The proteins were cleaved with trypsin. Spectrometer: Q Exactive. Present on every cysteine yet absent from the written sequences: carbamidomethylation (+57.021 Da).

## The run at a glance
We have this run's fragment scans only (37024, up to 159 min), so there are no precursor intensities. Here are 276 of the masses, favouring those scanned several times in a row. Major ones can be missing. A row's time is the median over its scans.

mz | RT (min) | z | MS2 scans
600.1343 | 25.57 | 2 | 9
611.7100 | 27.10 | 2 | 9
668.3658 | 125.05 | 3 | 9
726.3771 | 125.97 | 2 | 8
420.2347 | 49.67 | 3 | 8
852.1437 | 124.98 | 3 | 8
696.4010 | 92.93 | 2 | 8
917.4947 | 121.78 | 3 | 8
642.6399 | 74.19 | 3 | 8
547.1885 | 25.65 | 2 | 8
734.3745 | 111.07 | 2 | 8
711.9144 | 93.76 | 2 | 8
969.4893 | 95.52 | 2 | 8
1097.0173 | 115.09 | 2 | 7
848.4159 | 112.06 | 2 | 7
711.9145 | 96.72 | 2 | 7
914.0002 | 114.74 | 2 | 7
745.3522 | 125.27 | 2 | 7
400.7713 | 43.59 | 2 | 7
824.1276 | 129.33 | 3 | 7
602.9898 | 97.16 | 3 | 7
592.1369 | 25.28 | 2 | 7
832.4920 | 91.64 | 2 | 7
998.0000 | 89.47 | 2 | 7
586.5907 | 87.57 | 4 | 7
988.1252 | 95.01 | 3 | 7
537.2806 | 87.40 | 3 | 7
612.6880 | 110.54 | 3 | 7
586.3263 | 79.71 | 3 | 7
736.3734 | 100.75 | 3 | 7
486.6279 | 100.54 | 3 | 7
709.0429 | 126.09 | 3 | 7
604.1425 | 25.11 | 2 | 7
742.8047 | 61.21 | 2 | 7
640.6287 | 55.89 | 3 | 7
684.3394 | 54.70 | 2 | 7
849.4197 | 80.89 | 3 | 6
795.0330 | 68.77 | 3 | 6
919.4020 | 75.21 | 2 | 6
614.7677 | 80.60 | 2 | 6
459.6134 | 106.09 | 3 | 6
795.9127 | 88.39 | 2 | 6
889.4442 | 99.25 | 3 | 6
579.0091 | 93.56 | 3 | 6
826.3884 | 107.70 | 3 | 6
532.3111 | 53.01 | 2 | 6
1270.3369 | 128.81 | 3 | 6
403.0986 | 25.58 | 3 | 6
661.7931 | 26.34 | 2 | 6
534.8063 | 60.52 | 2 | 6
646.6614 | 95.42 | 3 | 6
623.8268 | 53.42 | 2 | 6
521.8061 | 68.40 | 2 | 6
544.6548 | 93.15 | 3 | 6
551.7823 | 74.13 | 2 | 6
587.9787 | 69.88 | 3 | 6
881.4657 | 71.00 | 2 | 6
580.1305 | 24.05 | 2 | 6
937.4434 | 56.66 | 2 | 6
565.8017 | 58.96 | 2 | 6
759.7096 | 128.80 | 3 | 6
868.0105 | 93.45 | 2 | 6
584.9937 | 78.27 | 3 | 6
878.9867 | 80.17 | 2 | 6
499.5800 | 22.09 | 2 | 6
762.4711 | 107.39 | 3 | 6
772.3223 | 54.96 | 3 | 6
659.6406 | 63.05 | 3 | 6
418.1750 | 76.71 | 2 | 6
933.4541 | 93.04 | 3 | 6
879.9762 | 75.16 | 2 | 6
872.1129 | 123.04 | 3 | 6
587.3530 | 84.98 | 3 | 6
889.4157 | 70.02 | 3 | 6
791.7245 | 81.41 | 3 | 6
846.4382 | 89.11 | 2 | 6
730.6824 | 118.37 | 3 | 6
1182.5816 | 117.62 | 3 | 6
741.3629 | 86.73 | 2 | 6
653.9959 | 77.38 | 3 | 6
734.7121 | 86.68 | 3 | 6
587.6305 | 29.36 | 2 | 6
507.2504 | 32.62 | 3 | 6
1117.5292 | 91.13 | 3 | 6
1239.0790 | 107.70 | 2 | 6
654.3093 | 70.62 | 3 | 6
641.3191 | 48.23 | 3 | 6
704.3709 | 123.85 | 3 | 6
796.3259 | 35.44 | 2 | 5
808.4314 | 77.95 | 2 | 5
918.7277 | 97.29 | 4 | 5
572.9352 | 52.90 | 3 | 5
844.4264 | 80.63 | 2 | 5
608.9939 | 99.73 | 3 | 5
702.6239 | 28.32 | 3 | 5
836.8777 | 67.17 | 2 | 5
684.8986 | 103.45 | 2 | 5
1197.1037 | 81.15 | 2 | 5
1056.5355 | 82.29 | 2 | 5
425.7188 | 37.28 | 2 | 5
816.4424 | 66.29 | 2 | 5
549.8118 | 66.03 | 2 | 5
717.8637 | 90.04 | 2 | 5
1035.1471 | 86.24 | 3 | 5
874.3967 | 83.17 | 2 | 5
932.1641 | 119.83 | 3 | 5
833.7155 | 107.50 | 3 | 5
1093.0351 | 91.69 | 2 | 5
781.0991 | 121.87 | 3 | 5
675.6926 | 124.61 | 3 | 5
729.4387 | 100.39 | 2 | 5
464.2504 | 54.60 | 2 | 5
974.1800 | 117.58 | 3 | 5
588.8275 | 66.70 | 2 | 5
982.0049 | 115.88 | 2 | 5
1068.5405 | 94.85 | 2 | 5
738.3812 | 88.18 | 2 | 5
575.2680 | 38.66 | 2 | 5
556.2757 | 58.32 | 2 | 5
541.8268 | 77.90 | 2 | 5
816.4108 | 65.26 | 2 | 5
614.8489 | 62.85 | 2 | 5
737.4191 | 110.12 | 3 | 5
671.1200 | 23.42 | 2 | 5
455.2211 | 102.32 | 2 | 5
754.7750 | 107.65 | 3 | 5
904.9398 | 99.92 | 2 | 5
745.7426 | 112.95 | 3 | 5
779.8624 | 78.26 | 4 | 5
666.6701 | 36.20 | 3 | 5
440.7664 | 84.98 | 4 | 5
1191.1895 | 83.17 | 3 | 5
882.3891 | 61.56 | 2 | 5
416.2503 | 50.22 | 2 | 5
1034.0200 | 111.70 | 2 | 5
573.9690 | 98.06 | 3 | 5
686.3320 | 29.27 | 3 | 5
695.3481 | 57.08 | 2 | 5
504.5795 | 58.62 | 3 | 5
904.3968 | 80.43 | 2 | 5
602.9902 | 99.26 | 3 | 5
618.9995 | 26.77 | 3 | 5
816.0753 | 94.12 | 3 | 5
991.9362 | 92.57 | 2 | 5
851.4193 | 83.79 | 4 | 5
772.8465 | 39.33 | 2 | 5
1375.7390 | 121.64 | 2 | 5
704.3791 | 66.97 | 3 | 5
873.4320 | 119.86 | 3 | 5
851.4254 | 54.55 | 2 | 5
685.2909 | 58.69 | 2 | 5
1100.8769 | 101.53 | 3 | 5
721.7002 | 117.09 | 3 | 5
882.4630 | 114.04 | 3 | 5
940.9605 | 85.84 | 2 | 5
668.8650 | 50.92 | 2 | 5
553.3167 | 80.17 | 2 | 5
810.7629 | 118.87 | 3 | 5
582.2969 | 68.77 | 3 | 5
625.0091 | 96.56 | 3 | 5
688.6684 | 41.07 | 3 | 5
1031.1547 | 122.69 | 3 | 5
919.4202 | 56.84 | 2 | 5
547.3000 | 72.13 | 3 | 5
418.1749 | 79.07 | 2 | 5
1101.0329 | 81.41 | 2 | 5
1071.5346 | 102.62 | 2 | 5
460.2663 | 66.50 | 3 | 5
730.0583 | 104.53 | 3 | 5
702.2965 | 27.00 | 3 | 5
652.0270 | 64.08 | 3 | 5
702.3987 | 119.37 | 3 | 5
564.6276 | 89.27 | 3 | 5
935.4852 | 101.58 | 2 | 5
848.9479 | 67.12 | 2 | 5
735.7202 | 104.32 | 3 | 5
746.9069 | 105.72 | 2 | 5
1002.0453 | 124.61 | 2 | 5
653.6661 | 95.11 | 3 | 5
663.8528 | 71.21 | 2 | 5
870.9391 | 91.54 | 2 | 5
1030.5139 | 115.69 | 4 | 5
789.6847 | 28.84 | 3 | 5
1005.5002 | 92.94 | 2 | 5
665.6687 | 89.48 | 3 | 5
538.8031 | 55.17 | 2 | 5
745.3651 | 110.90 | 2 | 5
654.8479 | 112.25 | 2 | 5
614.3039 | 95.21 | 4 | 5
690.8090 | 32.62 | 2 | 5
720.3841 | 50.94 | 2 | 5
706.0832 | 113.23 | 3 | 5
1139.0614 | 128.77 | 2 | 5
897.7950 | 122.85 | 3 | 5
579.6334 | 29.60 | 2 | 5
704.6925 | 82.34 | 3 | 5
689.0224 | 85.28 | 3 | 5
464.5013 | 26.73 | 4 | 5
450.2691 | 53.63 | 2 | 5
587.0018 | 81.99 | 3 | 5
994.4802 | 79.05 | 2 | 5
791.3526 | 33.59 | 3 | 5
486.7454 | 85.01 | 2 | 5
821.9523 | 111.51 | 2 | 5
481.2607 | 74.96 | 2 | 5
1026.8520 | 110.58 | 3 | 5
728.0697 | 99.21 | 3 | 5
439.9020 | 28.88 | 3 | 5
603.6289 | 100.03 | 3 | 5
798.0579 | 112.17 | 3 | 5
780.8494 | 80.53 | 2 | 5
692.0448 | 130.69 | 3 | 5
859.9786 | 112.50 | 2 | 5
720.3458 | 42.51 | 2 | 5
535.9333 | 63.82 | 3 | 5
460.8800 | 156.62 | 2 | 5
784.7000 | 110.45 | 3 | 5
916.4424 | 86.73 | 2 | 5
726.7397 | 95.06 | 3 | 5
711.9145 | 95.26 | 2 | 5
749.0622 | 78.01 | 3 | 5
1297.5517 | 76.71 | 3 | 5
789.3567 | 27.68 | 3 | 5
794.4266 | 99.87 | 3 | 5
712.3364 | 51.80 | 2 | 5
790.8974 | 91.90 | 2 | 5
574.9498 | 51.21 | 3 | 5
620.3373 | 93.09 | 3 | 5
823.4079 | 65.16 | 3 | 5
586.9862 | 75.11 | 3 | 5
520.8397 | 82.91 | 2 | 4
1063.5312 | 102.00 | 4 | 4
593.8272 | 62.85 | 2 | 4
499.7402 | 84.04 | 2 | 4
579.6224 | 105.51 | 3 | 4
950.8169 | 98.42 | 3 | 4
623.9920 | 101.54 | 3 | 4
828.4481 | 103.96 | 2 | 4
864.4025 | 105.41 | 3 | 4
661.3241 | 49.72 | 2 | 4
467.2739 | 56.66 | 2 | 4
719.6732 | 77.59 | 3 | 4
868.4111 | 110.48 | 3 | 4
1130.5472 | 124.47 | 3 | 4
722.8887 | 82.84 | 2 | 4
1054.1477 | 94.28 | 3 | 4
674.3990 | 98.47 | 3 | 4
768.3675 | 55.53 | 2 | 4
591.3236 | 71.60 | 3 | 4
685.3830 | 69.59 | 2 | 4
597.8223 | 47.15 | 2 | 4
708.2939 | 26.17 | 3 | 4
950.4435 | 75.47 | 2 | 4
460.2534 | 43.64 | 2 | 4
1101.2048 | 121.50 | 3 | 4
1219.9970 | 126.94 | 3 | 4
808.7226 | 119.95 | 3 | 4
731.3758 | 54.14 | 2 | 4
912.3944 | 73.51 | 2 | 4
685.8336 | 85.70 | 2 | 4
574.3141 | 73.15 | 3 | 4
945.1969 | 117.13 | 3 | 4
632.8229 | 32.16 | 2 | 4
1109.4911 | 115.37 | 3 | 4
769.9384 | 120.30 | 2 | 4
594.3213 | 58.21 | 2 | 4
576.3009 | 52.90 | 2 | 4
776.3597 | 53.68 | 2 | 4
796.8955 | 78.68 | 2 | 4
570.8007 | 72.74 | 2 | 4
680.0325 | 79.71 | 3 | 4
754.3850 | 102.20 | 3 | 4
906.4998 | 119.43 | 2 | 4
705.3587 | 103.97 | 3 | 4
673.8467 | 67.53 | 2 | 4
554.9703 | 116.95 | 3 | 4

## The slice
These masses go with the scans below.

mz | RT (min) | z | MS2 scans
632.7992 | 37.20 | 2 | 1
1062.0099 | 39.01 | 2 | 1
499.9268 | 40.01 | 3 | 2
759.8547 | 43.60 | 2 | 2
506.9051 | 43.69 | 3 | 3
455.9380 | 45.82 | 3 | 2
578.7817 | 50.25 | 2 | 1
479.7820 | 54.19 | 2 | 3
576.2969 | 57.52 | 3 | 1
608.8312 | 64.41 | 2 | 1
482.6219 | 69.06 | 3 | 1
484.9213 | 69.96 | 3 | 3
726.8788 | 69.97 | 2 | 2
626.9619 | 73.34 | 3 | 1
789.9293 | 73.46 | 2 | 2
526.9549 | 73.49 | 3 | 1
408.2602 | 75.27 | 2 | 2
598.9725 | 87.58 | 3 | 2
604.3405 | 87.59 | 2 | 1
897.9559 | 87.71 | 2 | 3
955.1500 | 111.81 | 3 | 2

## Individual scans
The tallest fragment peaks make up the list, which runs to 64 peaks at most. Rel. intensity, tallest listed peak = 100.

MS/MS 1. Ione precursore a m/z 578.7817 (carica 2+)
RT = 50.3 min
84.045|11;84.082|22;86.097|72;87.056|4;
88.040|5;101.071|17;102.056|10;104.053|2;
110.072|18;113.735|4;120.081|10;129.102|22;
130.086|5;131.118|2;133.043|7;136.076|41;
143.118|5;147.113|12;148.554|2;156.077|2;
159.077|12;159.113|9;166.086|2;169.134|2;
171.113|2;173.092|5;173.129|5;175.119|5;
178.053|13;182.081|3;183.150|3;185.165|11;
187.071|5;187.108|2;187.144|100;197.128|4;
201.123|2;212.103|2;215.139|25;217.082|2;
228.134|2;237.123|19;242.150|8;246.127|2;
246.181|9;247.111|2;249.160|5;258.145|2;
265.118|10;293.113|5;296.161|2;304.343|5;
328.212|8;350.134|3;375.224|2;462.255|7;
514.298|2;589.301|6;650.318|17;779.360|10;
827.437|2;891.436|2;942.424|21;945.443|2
Proposed sequence: TLYEGMSEVK (almost certain)
Explained peaks:
y1 +K 147.113
y2 +V 246.181
y3 +E 375.224
y4 +S 462.255
y6 +GM 650.318
y7 +E 779.360
y8 +Y 942.424
b2 +TL 215.139
y1-H2O 129.102
y1-NH3 130.086
b2-H2O 197.128
a2 187.144
int EG-CO 159.077
int EG 187.071
int SE 217.082
int YE-CO 265.118
int YE 293.113
int YEG 350.134
imm(E-H2O) 84.045
imm(K-NH3) 84.082
imm(L/I) 86.097
imm(E) 102.056
imm(M) 104.053
imm(Y) 136.076

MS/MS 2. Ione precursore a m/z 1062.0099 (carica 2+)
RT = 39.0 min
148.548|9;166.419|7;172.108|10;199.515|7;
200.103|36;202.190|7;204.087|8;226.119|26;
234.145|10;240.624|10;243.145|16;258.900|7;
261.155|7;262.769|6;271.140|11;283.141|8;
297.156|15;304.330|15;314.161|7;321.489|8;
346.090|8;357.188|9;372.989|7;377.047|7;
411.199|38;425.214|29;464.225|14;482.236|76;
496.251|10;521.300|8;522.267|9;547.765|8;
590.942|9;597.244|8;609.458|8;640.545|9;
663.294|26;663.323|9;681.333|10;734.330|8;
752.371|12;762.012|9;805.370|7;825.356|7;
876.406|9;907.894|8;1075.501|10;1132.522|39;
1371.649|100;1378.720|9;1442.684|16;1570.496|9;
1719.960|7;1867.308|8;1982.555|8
Proposed sequence: no confident match

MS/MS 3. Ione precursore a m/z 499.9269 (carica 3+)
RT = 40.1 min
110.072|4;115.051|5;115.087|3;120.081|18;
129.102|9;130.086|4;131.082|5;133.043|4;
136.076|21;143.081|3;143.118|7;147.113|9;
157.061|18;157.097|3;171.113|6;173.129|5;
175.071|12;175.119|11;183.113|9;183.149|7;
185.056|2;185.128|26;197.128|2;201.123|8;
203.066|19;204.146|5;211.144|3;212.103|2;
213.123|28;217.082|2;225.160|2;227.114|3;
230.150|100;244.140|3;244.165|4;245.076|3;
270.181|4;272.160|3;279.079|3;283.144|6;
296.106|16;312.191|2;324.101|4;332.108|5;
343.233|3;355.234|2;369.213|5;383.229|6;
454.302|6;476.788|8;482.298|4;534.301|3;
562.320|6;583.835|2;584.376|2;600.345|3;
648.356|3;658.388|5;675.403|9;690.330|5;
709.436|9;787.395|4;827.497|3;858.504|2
Proposed sequence: SDEVDSRPPLVQR (highly likely)
Explained peaks:
y1 +R 175.119
y6 709.436
y8^2 +SR 476.788
y9^2 +D 534.301
y10^2 +V 583.835
y11^2 +E 648.356
b2 +SD 203.066
b3 +E 332.108
b2-H2O 185.056
a2 175.071

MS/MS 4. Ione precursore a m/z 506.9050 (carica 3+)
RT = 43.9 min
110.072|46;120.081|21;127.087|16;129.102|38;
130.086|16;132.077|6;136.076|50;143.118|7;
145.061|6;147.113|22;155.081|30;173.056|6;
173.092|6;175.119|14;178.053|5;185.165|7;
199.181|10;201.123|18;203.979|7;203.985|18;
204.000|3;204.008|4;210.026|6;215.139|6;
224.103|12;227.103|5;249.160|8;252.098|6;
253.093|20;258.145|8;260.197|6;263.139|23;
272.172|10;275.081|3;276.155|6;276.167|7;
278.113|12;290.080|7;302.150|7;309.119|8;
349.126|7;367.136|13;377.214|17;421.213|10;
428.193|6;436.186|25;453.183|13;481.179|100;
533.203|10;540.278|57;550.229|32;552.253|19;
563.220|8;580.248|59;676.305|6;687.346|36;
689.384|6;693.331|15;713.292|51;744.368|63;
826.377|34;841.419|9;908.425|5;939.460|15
Proposed sequence: HDNNVLIYNCEK (almost certain)
Explained peaks:
y1 +K 147.113
y2 +E 276.155
y3 +C 436.186
y4 +N 550.229
y5 +Y 713.292
y6 +I 826.377
y7 +L 939.460
b2 +HD 253.093
b3 +N 367.136
b4 +N 481.179
b5 +V 580.248
b6 +L 693.331
y1-H2O 129.102
y1-NH3 130.086
y2-H2O 258.145
y4-NH3 533.203
b3-H2O 349.126
b5-NH3 563.220
b6-NH3 676.305
a4 453.183
a5 552.253
int NC 275.081
int YN 278.113
int CE 290.080
imm(H) 110.072
imm(Y) 136.076

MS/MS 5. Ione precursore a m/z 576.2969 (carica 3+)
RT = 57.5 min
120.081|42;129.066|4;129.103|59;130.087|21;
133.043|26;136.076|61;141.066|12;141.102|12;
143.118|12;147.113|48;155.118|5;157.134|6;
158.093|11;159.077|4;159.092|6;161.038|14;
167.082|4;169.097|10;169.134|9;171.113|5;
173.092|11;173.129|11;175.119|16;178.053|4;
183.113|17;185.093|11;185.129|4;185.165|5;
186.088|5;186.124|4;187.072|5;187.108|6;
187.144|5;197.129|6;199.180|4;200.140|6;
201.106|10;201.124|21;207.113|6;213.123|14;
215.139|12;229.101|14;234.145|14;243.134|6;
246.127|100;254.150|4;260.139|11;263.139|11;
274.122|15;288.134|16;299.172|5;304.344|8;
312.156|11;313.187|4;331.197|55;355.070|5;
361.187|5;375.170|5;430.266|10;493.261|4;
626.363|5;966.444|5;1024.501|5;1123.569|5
Proposed sequence: CITWIYHSHVVPSK (highly likely)
Explained peaks:
y1 +K 147.113
y2 +S 234.145
y3 +P 331.197
y4 +V 430.266
b2 +CI 274.122
b3 +T 375.170
y1-H2O 129.103
y1-NH3 130.087
y3-H2O 313.187
a1 133.043
a2 246.127
int PS-H2O 167.082
int VP-CO 169.134
int PS 185.093
int IT-CO 187.144
int VP 197.129
int IT 215.139
int TW-CO 260.139
int TW 288.134
imm(Y) 136.076
imm(W) 159.092

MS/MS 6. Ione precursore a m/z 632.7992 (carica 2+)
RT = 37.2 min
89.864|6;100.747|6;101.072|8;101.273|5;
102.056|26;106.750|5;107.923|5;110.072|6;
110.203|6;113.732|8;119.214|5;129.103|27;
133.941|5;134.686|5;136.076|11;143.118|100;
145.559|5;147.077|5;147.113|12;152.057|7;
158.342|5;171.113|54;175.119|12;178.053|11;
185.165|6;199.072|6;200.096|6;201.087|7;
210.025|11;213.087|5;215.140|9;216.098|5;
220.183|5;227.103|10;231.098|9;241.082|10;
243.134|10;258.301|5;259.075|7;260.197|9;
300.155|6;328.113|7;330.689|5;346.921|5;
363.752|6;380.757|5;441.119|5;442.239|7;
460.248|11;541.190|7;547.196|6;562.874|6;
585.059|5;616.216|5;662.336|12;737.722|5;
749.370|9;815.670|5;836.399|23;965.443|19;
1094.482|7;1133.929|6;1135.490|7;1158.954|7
Proposed sequence: GIEESSSDAELK (almost certain)
Explained peaks:
y1 +K 147.113
y2 +L 260.197
y6 662.336
y7 +S 749.370
y8 +S 836.399
y9 +E 965.443
y10 +E 1094.482
b2 +GI 171.113
b3 +E 300.155
y1-H2O 129.103
a2 143.118
imm(E) 102.056

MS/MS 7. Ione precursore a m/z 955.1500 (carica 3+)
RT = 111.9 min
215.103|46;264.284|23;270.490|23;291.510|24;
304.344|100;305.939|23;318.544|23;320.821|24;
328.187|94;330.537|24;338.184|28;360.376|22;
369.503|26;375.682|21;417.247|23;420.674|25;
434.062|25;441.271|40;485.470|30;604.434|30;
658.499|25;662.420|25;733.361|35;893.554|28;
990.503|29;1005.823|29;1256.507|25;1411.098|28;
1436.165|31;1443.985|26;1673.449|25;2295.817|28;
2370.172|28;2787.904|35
Proposed sequence: no reliable match

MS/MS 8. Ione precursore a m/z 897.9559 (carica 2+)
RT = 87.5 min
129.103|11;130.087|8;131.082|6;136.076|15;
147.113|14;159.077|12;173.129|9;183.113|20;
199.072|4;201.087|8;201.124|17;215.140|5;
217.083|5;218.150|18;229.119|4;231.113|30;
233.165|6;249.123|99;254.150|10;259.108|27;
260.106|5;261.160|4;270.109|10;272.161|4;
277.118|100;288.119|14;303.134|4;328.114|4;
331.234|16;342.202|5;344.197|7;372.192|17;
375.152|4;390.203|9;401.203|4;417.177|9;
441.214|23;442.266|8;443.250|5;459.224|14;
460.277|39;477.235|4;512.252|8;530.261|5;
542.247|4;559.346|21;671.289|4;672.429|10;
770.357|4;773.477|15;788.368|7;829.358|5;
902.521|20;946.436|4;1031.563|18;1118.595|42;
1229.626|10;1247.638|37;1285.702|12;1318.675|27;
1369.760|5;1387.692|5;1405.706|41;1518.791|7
Proposed sequence: EFLSAESEETLVELAK (almost certain)
Explained peaks:
y1 +K 147.113
y2 +A 218.150
y3 +L 331.234
y4 +E 460.277
y5 +V 559.346
y6 +L 672.429
y7 +T 773.477
y8 +E 902.521
y9 +E 1031.563
y10 +S 1118.595
y11 +E 1247.638
y12 +A 1318.675
y13 +S 1405.706
y14 +L 1518.791
b2 +EF 277.118
b3 +L 390.203
b4 +S 477.235
y1-H2O 129.103
y1-NH3 130.087
y2-NH3 201.124
y4-H2O 442.266
y4-NH3 443.250
y11-H2O 1229.626
y13-H2O 1387.692
b2-H2O 259.108
b3-H2O 372.192
b4-H2O 459.224
b5-H2O 530.261
a2 249.123
int SA-CO 131.082
int SA 159.077
int ES-H2O 199.072
int AE 201.087
int TL 215.140
int ES 217.083
int VE 229.119
int FL-CO 233.165
int LSA-H2O 254.150
int FL 261.160
int SAE-H2O 270.109
int LSA 272.161
int SAE 288.119
int LVE 342.202
int SAES 375.152
int LSAE 401.203

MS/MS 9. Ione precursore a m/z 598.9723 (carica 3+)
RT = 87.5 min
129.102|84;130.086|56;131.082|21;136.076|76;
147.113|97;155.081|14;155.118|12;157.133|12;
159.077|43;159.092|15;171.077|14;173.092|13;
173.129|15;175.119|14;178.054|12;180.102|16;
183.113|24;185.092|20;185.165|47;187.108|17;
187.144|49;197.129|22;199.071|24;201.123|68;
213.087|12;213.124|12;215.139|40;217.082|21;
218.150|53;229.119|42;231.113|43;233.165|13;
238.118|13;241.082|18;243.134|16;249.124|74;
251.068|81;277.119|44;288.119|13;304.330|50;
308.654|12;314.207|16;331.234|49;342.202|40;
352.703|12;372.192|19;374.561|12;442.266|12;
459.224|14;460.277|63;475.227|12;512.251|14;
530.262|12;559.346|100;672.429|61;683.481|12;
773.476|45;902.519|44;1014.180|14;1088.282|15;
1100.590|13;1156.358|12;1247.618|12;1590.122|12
The same neutral mass as scan 8, at another charge and at about the same time. Shared peaks include that scan's y1, y2, y3, y4, y5, y6, y7 and y8.
Proposed sequence: EFLSAESEETLVELAK (almost certain)
Explained peaks:
y1 +K 147.113
y2 +A 218.150
y3 +L 331.234
y4 +E 460.277
y5 +V 559.346
y6 +L 672.429
y7 +T 773.476
y8 +E 902.519
b2 +EF 277.119
y1-H2O 129.102
y1-NH3 130.086
y2-NH3 201.123
y3-NH3 314.207
y4-H2O 442.266
y10-H2O 1100.590
b3-H2O 372.192
b4-H2O 459.224
b5-H2O 530.262
a2 249.124
int SA-CO 131.082
int SA 159.077
int TL-CO 187.144
int TL-H2O 197.129
int ES-H2O 199.071
int TL 215.139
int ES 217.082
int VE 229.119
int EL 243.134
int SAE 288.119
int LVE 342.202

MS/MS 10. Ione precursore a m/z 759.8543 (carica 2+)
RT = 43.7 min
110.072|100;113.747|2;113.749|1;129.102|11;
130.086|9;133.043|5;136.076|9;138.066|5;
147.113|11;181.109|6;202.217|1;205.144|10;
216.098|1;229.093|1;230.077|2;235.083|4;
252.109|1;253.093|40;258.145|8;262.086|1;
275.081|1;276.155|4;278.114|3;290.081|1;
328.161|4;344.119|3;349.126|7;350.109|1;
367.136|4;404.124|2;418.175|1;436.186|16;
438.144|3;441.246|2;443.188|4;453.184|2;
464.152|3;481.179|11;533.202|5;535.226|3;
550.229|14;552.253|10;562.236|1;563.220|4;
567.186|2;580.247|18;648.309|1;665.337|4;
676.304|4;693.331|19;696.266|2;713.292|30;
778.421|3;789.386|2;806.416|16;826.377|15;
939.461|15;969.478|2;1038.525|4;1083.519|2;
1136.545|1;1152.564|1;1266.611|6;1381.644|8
Same neutral mass as scan 4, at another charge and at about the same time. Shared peaks include scan 4's b6, y1, y2, y3, y4, y5, y6 and y7.
Proposed sequence: HDNNVLIYNCEK (almost certain)
Explained peaks:
y1 +K 147.113
y2 +E 276.155
y3 +C 436.186
y4 +N 550.229
y5 +Y 713.292
y6 +I 826.377
y7 +L 939.461
y8 +V 1038.525
y9 +N 1152.564
y10 +N 1266.611
y11 +D 1381.644
b2 +HD 253.093
b3 +N 367.136
b4 +N 481.179
b5 +V 580.247
b6 +L 693.331
b7 +I 806.416
b8 +Y 969.478
b9 +N 1083.519
y1-H2O 129.102
y1-NH3 130.086
y2-H2O 258.145
y3-H2O 418.175
y4-NH3 533.202
y5-NH3 696.266
b2-H2O 235.083
b3-H2O 349.126
b3-NH3 350.109
b4-NH3 464.152
b5-H2O 562.236
b5-NH3 563.220
b6-NH3 676.304
b7-NH3 789.386
a4 453.184
a5 552.253
a6 665.337
a7 778.421
int NN 229.093
int DN 230.077
int CE-CO 262.086
int NC 275.081
int YN 278.114
int CE 290.081
int NNV 328.161
int DNN 344.119
int NCE 404.124
int YNC 438.144
int NNVL 441.246
int DNNV 443.188
int YNCE 567.186
imm(H) 110.072
imm(C(cam)) 133.043
imm(Y) 136.076

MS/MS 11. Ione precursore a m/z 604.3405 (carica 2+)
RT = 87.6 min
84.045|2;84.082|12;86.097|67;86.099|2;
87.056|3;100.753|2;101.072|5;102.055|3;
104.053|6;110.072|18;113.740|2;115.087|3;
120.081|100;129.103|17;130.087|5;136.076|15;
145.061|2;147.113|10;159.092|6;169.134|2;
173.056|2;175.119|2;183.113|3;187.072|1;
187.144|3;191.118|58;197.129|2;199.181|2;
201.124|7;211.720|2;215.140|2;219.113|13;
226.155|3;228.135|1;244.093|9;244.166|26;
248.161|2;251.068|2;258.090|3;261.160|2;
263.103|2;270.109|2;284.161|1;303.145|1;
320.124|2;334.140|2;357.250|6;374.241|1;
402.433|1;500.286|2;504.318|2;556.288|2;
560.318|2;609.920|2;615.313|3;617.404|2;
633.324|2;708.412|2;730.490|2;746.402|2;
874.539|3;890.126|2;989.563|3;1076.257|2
Proposed sequence: AFDGSILFLPK (almost certain)
Explained peaks:
y1 +K 147.113
y2 +P 244.166
y3 +L 357.250
y4 +F 504.318
y5 +L 617.404
y6 +I 730.490
y8 +GS 874.539
y9 +D 989.563
b2 +AF 219.113
b3 +D 334.140
y1-H2O 129.103
y1-NH3 130.087
y2-H2O 226.155
a2 191.118
int GS 145.061
int DG 173.056
int SI-H2O 183.113
int SI 201.124
int LF 261.160
int FD 263.103
int FDG 320.124
int ILF 374.241
imm(K-NH3) 84.082
imm(L/I) 86.097
imm(F) 120.081

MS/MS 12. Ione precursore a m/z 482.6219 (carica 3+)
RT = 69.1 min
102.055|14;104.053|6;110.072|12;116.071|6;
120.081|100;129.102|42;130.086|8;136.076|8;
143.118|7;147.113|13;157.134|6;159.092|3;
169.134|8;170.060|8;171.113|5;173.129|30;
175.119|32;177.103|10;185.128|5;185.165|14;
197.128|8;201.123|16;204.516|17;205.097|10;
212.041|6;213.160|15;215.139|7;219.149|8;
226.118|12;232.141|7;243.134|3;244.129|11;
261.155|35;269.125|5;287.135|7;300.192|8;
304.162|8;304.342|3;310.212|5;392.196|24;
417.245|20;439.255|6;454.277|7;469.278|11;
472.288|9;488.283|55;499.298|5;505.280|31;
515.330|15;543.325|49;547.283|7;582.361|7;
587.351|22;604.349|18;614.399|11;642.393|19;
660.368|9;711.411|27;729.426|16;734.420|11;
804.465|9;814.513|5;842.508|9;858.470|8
Proposed sequence: RITTAVSLVLMNK (almost certain)
Explained peaks:
y1 +K 147.113
y2 +N 261.155
y3 +M 392.196
y4 +L 505.280
y5 +V 604.349
y7 +SL 804.465
b4 472.288
b5 +A 543.325
b6 +V 642.393
b7 +S 729.426
b8 +L 842.508
y1-H2O 129.102
y1-NH3 130.086
y2-NH3 244.129
b4-H2O 454.277
b7-H2O 711.411
a5 515.330
a6 614.399
a8 814.513
int VSL 300.192
imm(M) 104.053

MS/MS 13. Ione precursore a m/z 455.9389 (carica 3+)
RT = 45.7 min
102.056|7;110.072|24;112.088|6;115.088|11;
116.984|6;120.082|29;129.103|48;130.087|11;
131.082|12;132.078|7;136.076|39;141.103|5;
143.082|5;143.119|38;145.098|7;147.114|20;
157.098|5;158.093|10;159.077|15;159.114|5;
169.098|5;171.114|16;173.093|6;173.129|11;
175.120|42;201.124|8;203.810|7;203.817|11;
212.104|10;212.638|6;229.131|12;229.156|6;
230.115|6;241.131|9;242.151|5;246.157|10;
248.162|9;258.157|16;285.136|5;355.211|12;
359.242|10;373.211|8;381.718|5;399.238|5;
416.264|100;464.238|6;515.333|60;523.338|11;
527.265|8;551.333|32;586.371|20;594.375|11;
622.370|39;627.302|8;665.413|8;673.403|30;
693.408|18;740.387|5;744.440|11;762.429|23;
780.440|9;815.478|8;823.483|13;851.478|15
Proposed sequence: TRPPVAASAVGLAR (almost certain)
Explained peaks:
y1 +R 175.120
y2 +A 246.157
y3 +L 359.242
y4 +G 416.264
y5 +V 515.333
y6 +A 586.371
y7 +S 673.403
y8 +A 744.440
y9 +A 815.478
b2 +TR 258.157
b3 +P 355.211
b5 +PV 551.333
b6 +A 622.370
b7 +A 693.408
b8 +S 780.440
b9 +A 851.478
y1-NH3 158.093
y2-NH3 229.131
y4-NH3 399.238
b2-NH3 241.131
b8-H2O 762.429
b8-H2O^2 381.718
a5 523.338
a6 594.375
a7 665.413
a9 823.483
int AA-CO 115.088
int VG-CO 129.103
int AS-CO 131.082
int AA 143.082
int VA-CO 143.119
int VG 157.098
int AS 159.077
int VA 171.114
int AAS-H2O 212.104
int AAS 230.115
int VAA 242.151
imm(R-NH3) 112.088

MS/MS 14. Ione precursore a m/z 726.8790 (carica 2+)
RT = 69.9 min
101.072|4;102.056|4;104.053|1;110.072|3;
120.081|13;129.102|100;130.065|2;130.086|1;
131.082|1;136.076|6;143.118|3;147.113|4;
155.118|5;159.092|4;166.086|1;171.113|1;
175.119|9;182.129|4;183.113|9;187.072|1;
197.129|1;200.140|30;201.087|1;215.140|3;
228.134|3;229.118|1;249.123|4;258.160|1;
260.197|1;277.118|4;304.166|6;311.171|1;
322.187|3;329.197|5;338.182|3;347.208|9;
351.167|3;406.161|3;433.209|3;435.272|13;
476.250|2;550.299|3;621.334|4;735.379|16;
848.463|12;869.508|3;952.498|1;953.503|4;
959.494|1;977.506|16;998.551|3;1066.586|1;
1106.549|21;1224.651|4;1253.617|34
Proposed sequence: AKFEEINADLFR (almost certain)
Explained peaks:
y1 +R 175.119
y2 +F 322.187
y3 +L 435.272
y4 +D 550.299
y5 +A 621.334
y6 +N 735.379
y7 +I 848.463
y8 +E 977.506
y9 +E 1106.549
y10 +F 1253.617
b2 +AK 200.140
b3 +F 347.208
b4 +E 476.250
y8-H2O 959.494
b2-H2O 182.129
b2-NH3 183.113
b3-H2O 329.197
int AD 187.072
int IN 228.134
int DL 229.118
int FE-CO 249.123
int FE 277.118
int FEE 406.161
imm(E) 102.056
imm(F) 120.081

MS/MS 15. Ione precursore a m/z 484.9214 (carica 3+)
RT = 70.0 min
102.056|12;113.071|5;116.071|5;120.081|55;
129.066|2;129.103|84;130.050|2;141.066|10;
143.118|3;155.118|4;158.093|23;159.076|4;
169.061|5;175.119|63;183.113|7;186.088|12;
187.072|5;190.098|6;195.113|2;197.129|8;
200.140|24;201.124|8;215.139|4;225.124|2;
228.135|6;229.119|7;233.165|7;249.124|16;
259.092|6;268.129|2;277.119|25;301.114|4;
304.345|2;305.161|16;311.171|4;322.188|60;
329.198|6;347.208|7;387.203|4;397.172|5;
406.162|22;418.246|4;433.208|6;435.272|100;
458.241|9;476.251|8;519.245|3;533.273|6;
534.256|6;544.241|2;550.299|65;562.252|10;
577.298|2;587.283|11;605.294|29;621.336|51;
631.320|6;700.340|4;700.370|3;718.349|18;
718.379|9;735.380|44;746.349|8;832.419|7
Same neutral mass as scan 14, at another charge and at about the same time. Recurring here: that scan's b3, b4, y1, y2, y3, y4, y5 and y6.
Proposed sequence: AKFEEINADLFR (almost certain)
Explained peaks:
y1 +R 175.119
y2 +F 322.188
y3 +L 435.272
y4 +D 550.299
y5 +A 621.336
y5^2 311.171
y6 +N 735.380
b2 +AK 200.140
b3 +F 347.208
b4 +E 476.251
b5 +E 605.294
b6 +I 718.379
b7 +N 832.419
y1-NH3 158.093
y2-NH3 305.161
y3-NH3 418.246
y4-NH3 533.273
y6-NH3 718.349
b2-NH3 183.113
b3-H2O 329.198
b4-H2O 458.241
b5-H2O 587.283
b6-H2O 700.370
a5 577.298
int AD-CO 159.076
int NA 186.088
int AD 187.072
int DL-CO 201.124
int IN 228.135
int DL 229.119
int FE-CO 249.124
int EE 259.092
int FE 277.119
int NAD 301.114
int FEE 406.162
int FEEI 519.245
int KFEE 534.256
imm(E) 102.056
imm(F) 120.081

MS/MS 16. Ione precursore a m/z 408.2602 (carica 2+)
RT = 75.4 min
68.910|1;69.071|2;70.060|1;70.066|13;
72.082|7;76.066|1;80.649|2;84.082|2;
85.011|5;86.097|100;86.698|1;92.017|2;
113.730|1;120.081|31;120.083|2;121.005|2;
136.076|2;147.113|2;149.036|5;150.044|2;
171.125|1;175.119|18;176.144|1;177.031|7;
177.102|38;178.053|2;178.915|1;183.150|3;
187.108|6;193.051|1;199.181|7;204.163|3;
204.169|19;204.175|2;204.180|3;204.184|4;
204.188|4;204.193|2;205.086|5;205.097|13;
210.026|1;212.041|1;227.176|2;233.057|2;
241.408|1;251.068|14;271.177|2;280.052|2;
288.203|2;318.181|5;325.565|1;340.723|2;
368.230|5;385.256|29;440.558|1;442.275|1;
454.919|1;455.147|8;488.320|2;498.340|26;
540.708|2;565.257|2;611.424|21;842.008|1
Proposed sequence: GFILPIR (less likely); GFLLPIR (less likely); GFLLPLR (less likely)
Explained peaks, taking the likeliest candidate:
y1 +R 175.119
y2 +I 288.203
y3 +P 385.256
y4 +L 498.340
y5 +I 611.424
b2 +GF 205.097
b3 +I 318.181
y2-NH3 271.177
y3-NH3 368.230
a2 177.102
int IL-CO 199.181
int IL 227.176
imm(P) 70.066
imm(L/I) 86.097
imm(F) 120.081

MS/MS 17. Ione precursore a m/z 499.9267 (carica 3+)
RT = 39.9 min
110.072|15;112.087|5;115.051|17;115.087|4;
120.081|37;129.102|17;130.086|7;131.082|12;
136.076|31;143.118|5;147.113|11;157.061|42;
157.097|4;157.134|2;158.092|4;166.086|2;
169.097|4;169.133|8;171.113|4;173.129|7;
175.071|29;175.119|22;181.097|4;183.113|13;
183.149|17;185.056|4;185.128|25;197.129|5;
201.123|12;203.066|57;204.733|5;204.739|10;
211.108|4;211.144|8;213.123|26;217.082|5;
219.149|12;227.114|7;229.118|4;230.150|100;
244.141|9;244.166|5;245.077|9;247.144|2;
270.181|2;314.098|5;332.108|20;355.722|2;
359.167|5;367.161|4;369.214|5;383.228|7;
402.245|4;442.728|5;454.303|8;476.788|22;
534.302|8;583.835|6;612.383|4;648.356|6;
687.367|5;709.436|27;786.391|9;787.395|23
Same precursor as scan 3 and at about the same time. Shared peaks include that scan's b2, b3, y1, y6, y8^2, y9^2, y10^2 and y11^2.
Proposed sequence: SDEVDSRPPLVQR (almost certain)
Explained peaks:
y1 +R 175.119
y3 +VQ 402.245
y5 +PL 612.383
y6 +P 709.436
y8^2 +SR 476.788
y9^2 +D 534.302
y10^2 +V 583.835
y11^2 +E 648.356
b2 +SD 203.066
b3 +E 332.108
y1-NH3 158.092
b2-H2O 185.056
b3-H2O 314.098
a2 175.071
int DSR 359.167
imm(R-NH3) 112.087

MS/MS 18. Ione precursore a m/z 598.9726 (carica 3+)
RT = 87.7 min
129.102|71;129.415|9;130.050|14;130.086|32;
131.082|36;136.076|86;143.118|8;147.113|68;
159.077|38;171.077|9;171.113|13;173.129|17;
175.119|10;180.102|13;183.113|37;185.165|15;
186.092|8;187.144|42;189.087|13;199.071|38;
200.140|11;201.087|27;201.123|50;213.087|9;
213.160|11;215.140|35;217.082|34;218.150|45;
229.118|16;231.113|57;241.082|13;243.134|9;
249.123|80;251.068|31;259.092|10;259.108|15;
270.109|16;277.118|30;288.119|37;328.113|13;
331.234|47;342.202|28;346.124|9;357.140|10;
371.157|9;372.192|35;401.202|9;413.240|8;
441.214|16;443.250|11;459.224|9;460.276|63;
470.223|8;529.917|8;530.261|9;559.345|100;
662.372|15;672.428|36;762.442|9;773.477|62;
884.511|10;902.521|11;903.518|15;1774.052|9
Same precursor as scan 9 and at about the same time. The peaks in common include that scan's y1, y2, y3, y4, y5, y6, y7 and y8.
Proposed sequence: EFLSAESEETLVELAK (almost certain)
Explained peaks:
y1 +K 147.113
y2 +A 218.150
y3 +L 331.234
y4 +E 460.276
y5 +V 559.345
y6 +L 672.428
y7 +T 773.477
y8 +E 902.521
b2 +EF 277.118
y1-H2O 129.102
y1-NH3 130.086
y2-H2O 200.140
y2-NH3 201.123
y4-NH3 443.250
y8-H2O 884.511
b2-H2O 259.108
b3-H2O 372.192
b4-H2O 459.224
b5-H2O 530.261
a2 249.123
int SA-CO 131.082
int SA 159.077
int LV-CO 185.165
int TL-CO 187.144
int ES-CO 189.087
int ES-H2O 199.071
int AE 201.087
int LV 213.160
int TL 215.140
int ES 217.082
int VE 229.118
int EE-H2O 241.082
int EL 243.134
int EE 259.092
int SAE-H2O 270.109
int SAE 288.119
int ESE-H2O 328.113
int LVE 342.202
int ESE 346.124
int LSAE 401.202
int VELA 413.240

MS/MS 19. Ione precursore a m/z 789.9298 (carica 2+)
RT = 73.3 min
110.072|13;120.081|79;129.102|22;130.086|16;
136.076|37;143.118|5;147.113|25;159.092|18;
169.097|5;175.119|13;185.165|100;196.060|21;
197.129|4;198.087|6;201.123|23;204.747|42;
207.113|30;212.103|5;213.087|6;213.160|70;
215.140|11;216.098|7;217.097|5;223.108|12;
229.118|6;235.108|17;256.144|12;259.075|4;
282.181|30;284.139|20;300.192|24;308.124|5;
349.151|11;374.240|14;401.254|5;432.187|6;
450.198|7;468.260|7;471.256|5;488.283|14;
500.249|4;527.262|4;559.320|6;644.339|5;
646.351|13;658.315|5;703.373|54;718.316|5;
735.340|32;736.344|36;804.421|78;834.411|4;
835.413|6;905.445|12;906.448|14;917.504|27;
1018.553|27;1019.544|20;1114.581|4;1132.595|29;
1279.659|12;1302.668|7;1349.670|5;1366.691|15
Proposed sequence: VLSFNTLTGSANNLK (almost certain)
Explained peaks:
y1 +K 147.113
y3 +NL 374.240
y4 +N 488.283
y5 +A 559.320
y6 +S 646.351
y7 +G 703.373
y8 +T 804.421
y9 +L 917.504
y10 +T 1018.553
y11 +N 1132.595
y12 +F 1279.659
y13 +S 1366.691
b2 +VL 213.160
b3 +S 300.192
y1-H2O 129.102
y1-NH3 130.086
y4-NH3 471.256
y11-H2O 1114.581
y13-NH3 1349.670
b3-H2O 282.181
b6-H2O 644.339
a2 185.165
int TL-H2O 197.129
int NT-H2O 198.087
int LS 201.123
int SF-CO 207.113
int TL 215.140
int NT 216.098
int SF-H2O 217.097
int SF 235.108
int SFN 349.151
int SFNT 450.198
imm(F) 120.081

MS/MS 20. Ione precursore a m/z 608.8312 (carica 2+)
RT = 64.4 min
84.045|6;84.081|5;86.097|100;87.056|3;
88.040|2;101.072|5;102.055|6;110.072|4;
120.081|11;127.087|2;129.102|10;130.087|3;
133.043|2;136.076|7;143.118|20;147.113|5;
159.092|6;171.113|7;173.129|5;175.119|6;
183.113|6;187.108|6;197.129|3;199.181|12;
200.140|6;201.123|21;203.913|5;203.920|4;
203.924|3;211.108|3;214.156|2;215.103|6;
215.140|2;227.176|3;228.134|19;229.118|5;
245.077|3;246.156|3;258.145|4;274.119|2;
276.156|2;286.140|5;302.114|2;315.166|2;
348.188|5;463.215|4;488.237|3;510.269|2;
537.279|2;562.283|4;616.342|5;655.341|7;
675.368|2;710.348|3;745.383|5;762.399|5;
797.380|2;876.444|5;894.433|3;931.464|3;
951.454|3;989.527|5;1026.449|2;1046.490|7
Proposed sequence: INLNSLVDSNK (almost certain)
Explained peaks:
y1 +K 147.113
y3 +SN 348.188
y4 +D 463.215
y5 +V 562.283
y6 +L 675.368
y7 +S 762.399
y8 +N 876.444
y9 +L 989.527
b2 +IN 228.134
y1-H2O 129.102
y1-NH3 130.087
b2-NH3 211.108
a2 200.140
int SL-CO 173.129
int SL-H2O 183.113
int VD-CO 187.108
int SL 201.123
int VD 215.103
int LNS 315.166
imm(K-NH3) 84.081
imm(L/I) 86.097
imm(N) 87.056
imm(D) 88.040

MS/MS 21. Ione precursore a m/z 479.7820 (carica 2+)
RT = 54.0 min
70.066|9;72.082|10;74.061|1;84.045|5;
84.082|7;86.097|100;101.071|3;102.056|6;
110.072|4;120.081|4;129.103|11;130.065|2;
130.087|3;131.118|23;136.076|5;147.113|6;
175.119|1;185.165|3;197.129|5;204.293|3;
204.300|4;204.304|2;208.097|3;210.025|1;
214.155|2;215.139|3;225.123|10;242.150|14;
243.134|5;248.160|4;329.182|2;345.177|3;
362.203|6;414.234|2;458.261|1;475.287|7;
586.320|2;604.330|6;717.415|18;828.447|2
Proposed sequence: LQLELNTK (almost certain)
Explained peaks:
y1 +K 147.113
y2 +T 248.160
y3 +N 362.203
y4 +L 475.287
y5 +E 604.330
y6 +L 717.415
b2 +LQ 242.150
y1-H2O 129.103
y1-NH3 130.087
y3-NH3 345.177
y4-NH3 458.261
y5-H2O 586.320
y7-NH3 828.447
y7-H2O^2 414.234
b2-NH3 225.123
a2 214.155
int LE-CO 215.139
int LE 243.134
int LNT 329.182
imm(T) 74.061
imm(E-H2O) 84.045
imm(K-NH3) 84.082
imm(L/I) 86.097
imm(Q) 101.071
imm(E) 102.056

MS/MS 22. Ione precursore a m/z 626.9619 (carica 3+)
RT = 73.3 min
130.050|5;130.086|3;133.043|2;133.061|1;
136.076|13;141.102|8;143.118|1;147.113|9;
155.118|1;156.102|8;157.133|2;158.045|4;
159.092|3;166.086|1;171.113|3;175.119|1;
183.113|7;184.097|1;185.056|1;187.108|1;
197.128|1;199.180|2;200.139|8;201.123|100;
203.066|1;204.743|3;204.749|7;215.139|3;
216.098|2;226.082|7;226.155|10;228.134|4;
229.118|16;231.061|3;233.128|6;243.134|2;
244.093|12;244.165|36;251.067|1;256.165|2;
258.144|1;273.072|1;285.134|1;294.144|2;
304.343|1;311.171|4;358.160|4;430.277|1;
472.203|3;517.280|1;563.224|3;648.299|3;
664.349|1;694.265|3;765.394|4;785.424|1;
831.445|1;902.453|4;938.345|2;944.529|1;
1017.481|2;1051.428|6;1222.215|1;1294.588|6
Proposed sequence: DIENIGGYDHTFCLPK (almost certain)
Explained peaks:
y1 +K 147.113
y2 +P 244.165
y4 +CL 517.280
y5 +F 664.349
y6 +T 765.394
y7 +H 902.453
y8 +D 1017.481
y11 +GGY 1294.588
b2 +DI 229.118
b3 +E 358.160
b4 +N 472.203
y1-NH3 130.086
y2-H2O 226.155
a2 201.123
int IG-CO 143.118
int IG 171.113
int NI-CO 200.139
int IE-CO 215.139
int EN-CO 216.098
int EN-H2O 226.082
int NI 228.134
int IE 243.134
int EN 244.093
imm(C(cam)) 133.043
imm(Y) 136.076

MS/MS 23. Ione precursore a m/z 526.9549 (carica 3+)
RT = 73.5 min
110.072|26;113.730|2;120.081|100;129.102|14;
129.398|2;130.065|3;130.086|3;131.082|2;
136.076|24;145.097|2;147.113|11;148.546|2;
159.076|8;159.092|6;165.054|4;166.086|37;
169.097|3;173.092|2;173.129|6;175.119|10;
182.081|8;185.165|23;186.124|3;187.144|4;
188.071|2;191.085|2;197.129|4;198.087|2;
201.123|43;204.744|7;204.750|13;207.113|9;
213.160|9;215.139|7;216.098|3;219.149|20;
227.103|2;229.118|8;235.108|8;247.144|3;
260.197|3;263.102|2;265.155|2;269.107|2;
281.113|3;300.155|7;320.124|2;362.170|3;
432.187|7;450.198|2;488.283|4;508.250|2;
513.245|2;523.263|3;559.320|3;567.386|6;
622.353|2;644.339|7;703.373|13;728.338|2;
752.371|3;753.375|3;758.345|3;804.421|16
Same neutral mass as scan 19, at another charge and at about the same time. Shared peaks include scan 19's b2, y1, y4, y5, y7 and y8.
Proposed sequence: VLSFNTLTGSANNLK (almost certain)
Explained peaks:
y1 +K 147.113
y2 +L 260.197
y4 +NN 488.283
y5 +A 559.320
y7 +GS 703.373
y8 +T 804.421
b2 +VL 213.160
y1-H2O 129.102
y1-NH3 130.086
b6-H2O 644.339
a2 185.165
int GSA-H2O 198.087
int GSA 216.098
int SFNT 450.198
imm(F) 120.081

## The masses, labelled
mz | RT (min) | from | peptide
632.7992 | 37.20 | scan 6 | GIEESSSDAELK
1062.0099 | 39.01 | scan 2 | not assigned
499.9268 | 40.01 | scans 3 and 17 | SDEVDSRPPLVQR
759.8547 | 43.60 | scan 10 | HDNNVLIYNCEK
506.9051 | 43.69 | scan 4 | HDNNVLIYNCEK
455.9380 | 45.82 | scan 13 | TRPPVAASAVGLAR
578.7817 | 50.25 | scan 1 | TLYEGMSEVK
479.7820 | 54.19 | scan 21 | LQLELNTK
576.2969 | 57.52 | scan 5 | CITWIYHSHVVPSK
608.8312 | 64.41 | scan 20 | INLNSLVDSNK
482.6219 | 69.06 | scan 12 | RITTAVSLVLMNK
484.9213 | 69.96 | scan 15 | AKFEEINADLFR
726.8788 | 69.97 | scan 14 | AKFEEINADLFR
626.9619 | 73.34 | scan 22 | DIENIGGYDHTFCLPK
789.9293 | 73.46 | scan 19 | VLSFNTLTGSANNLK
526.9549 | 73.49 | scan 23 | VLSFNTLTGSANNLK
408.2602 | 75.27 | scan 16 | GFILPIR (I or L uncertain)
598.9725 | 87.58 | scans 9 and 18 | EFLSAESEETLVELAK
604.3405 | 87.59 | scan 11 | AFDGSILFLPK
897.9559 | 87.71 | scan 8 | EFLSAESEETLVELAK
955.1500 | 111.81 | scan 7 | not assigned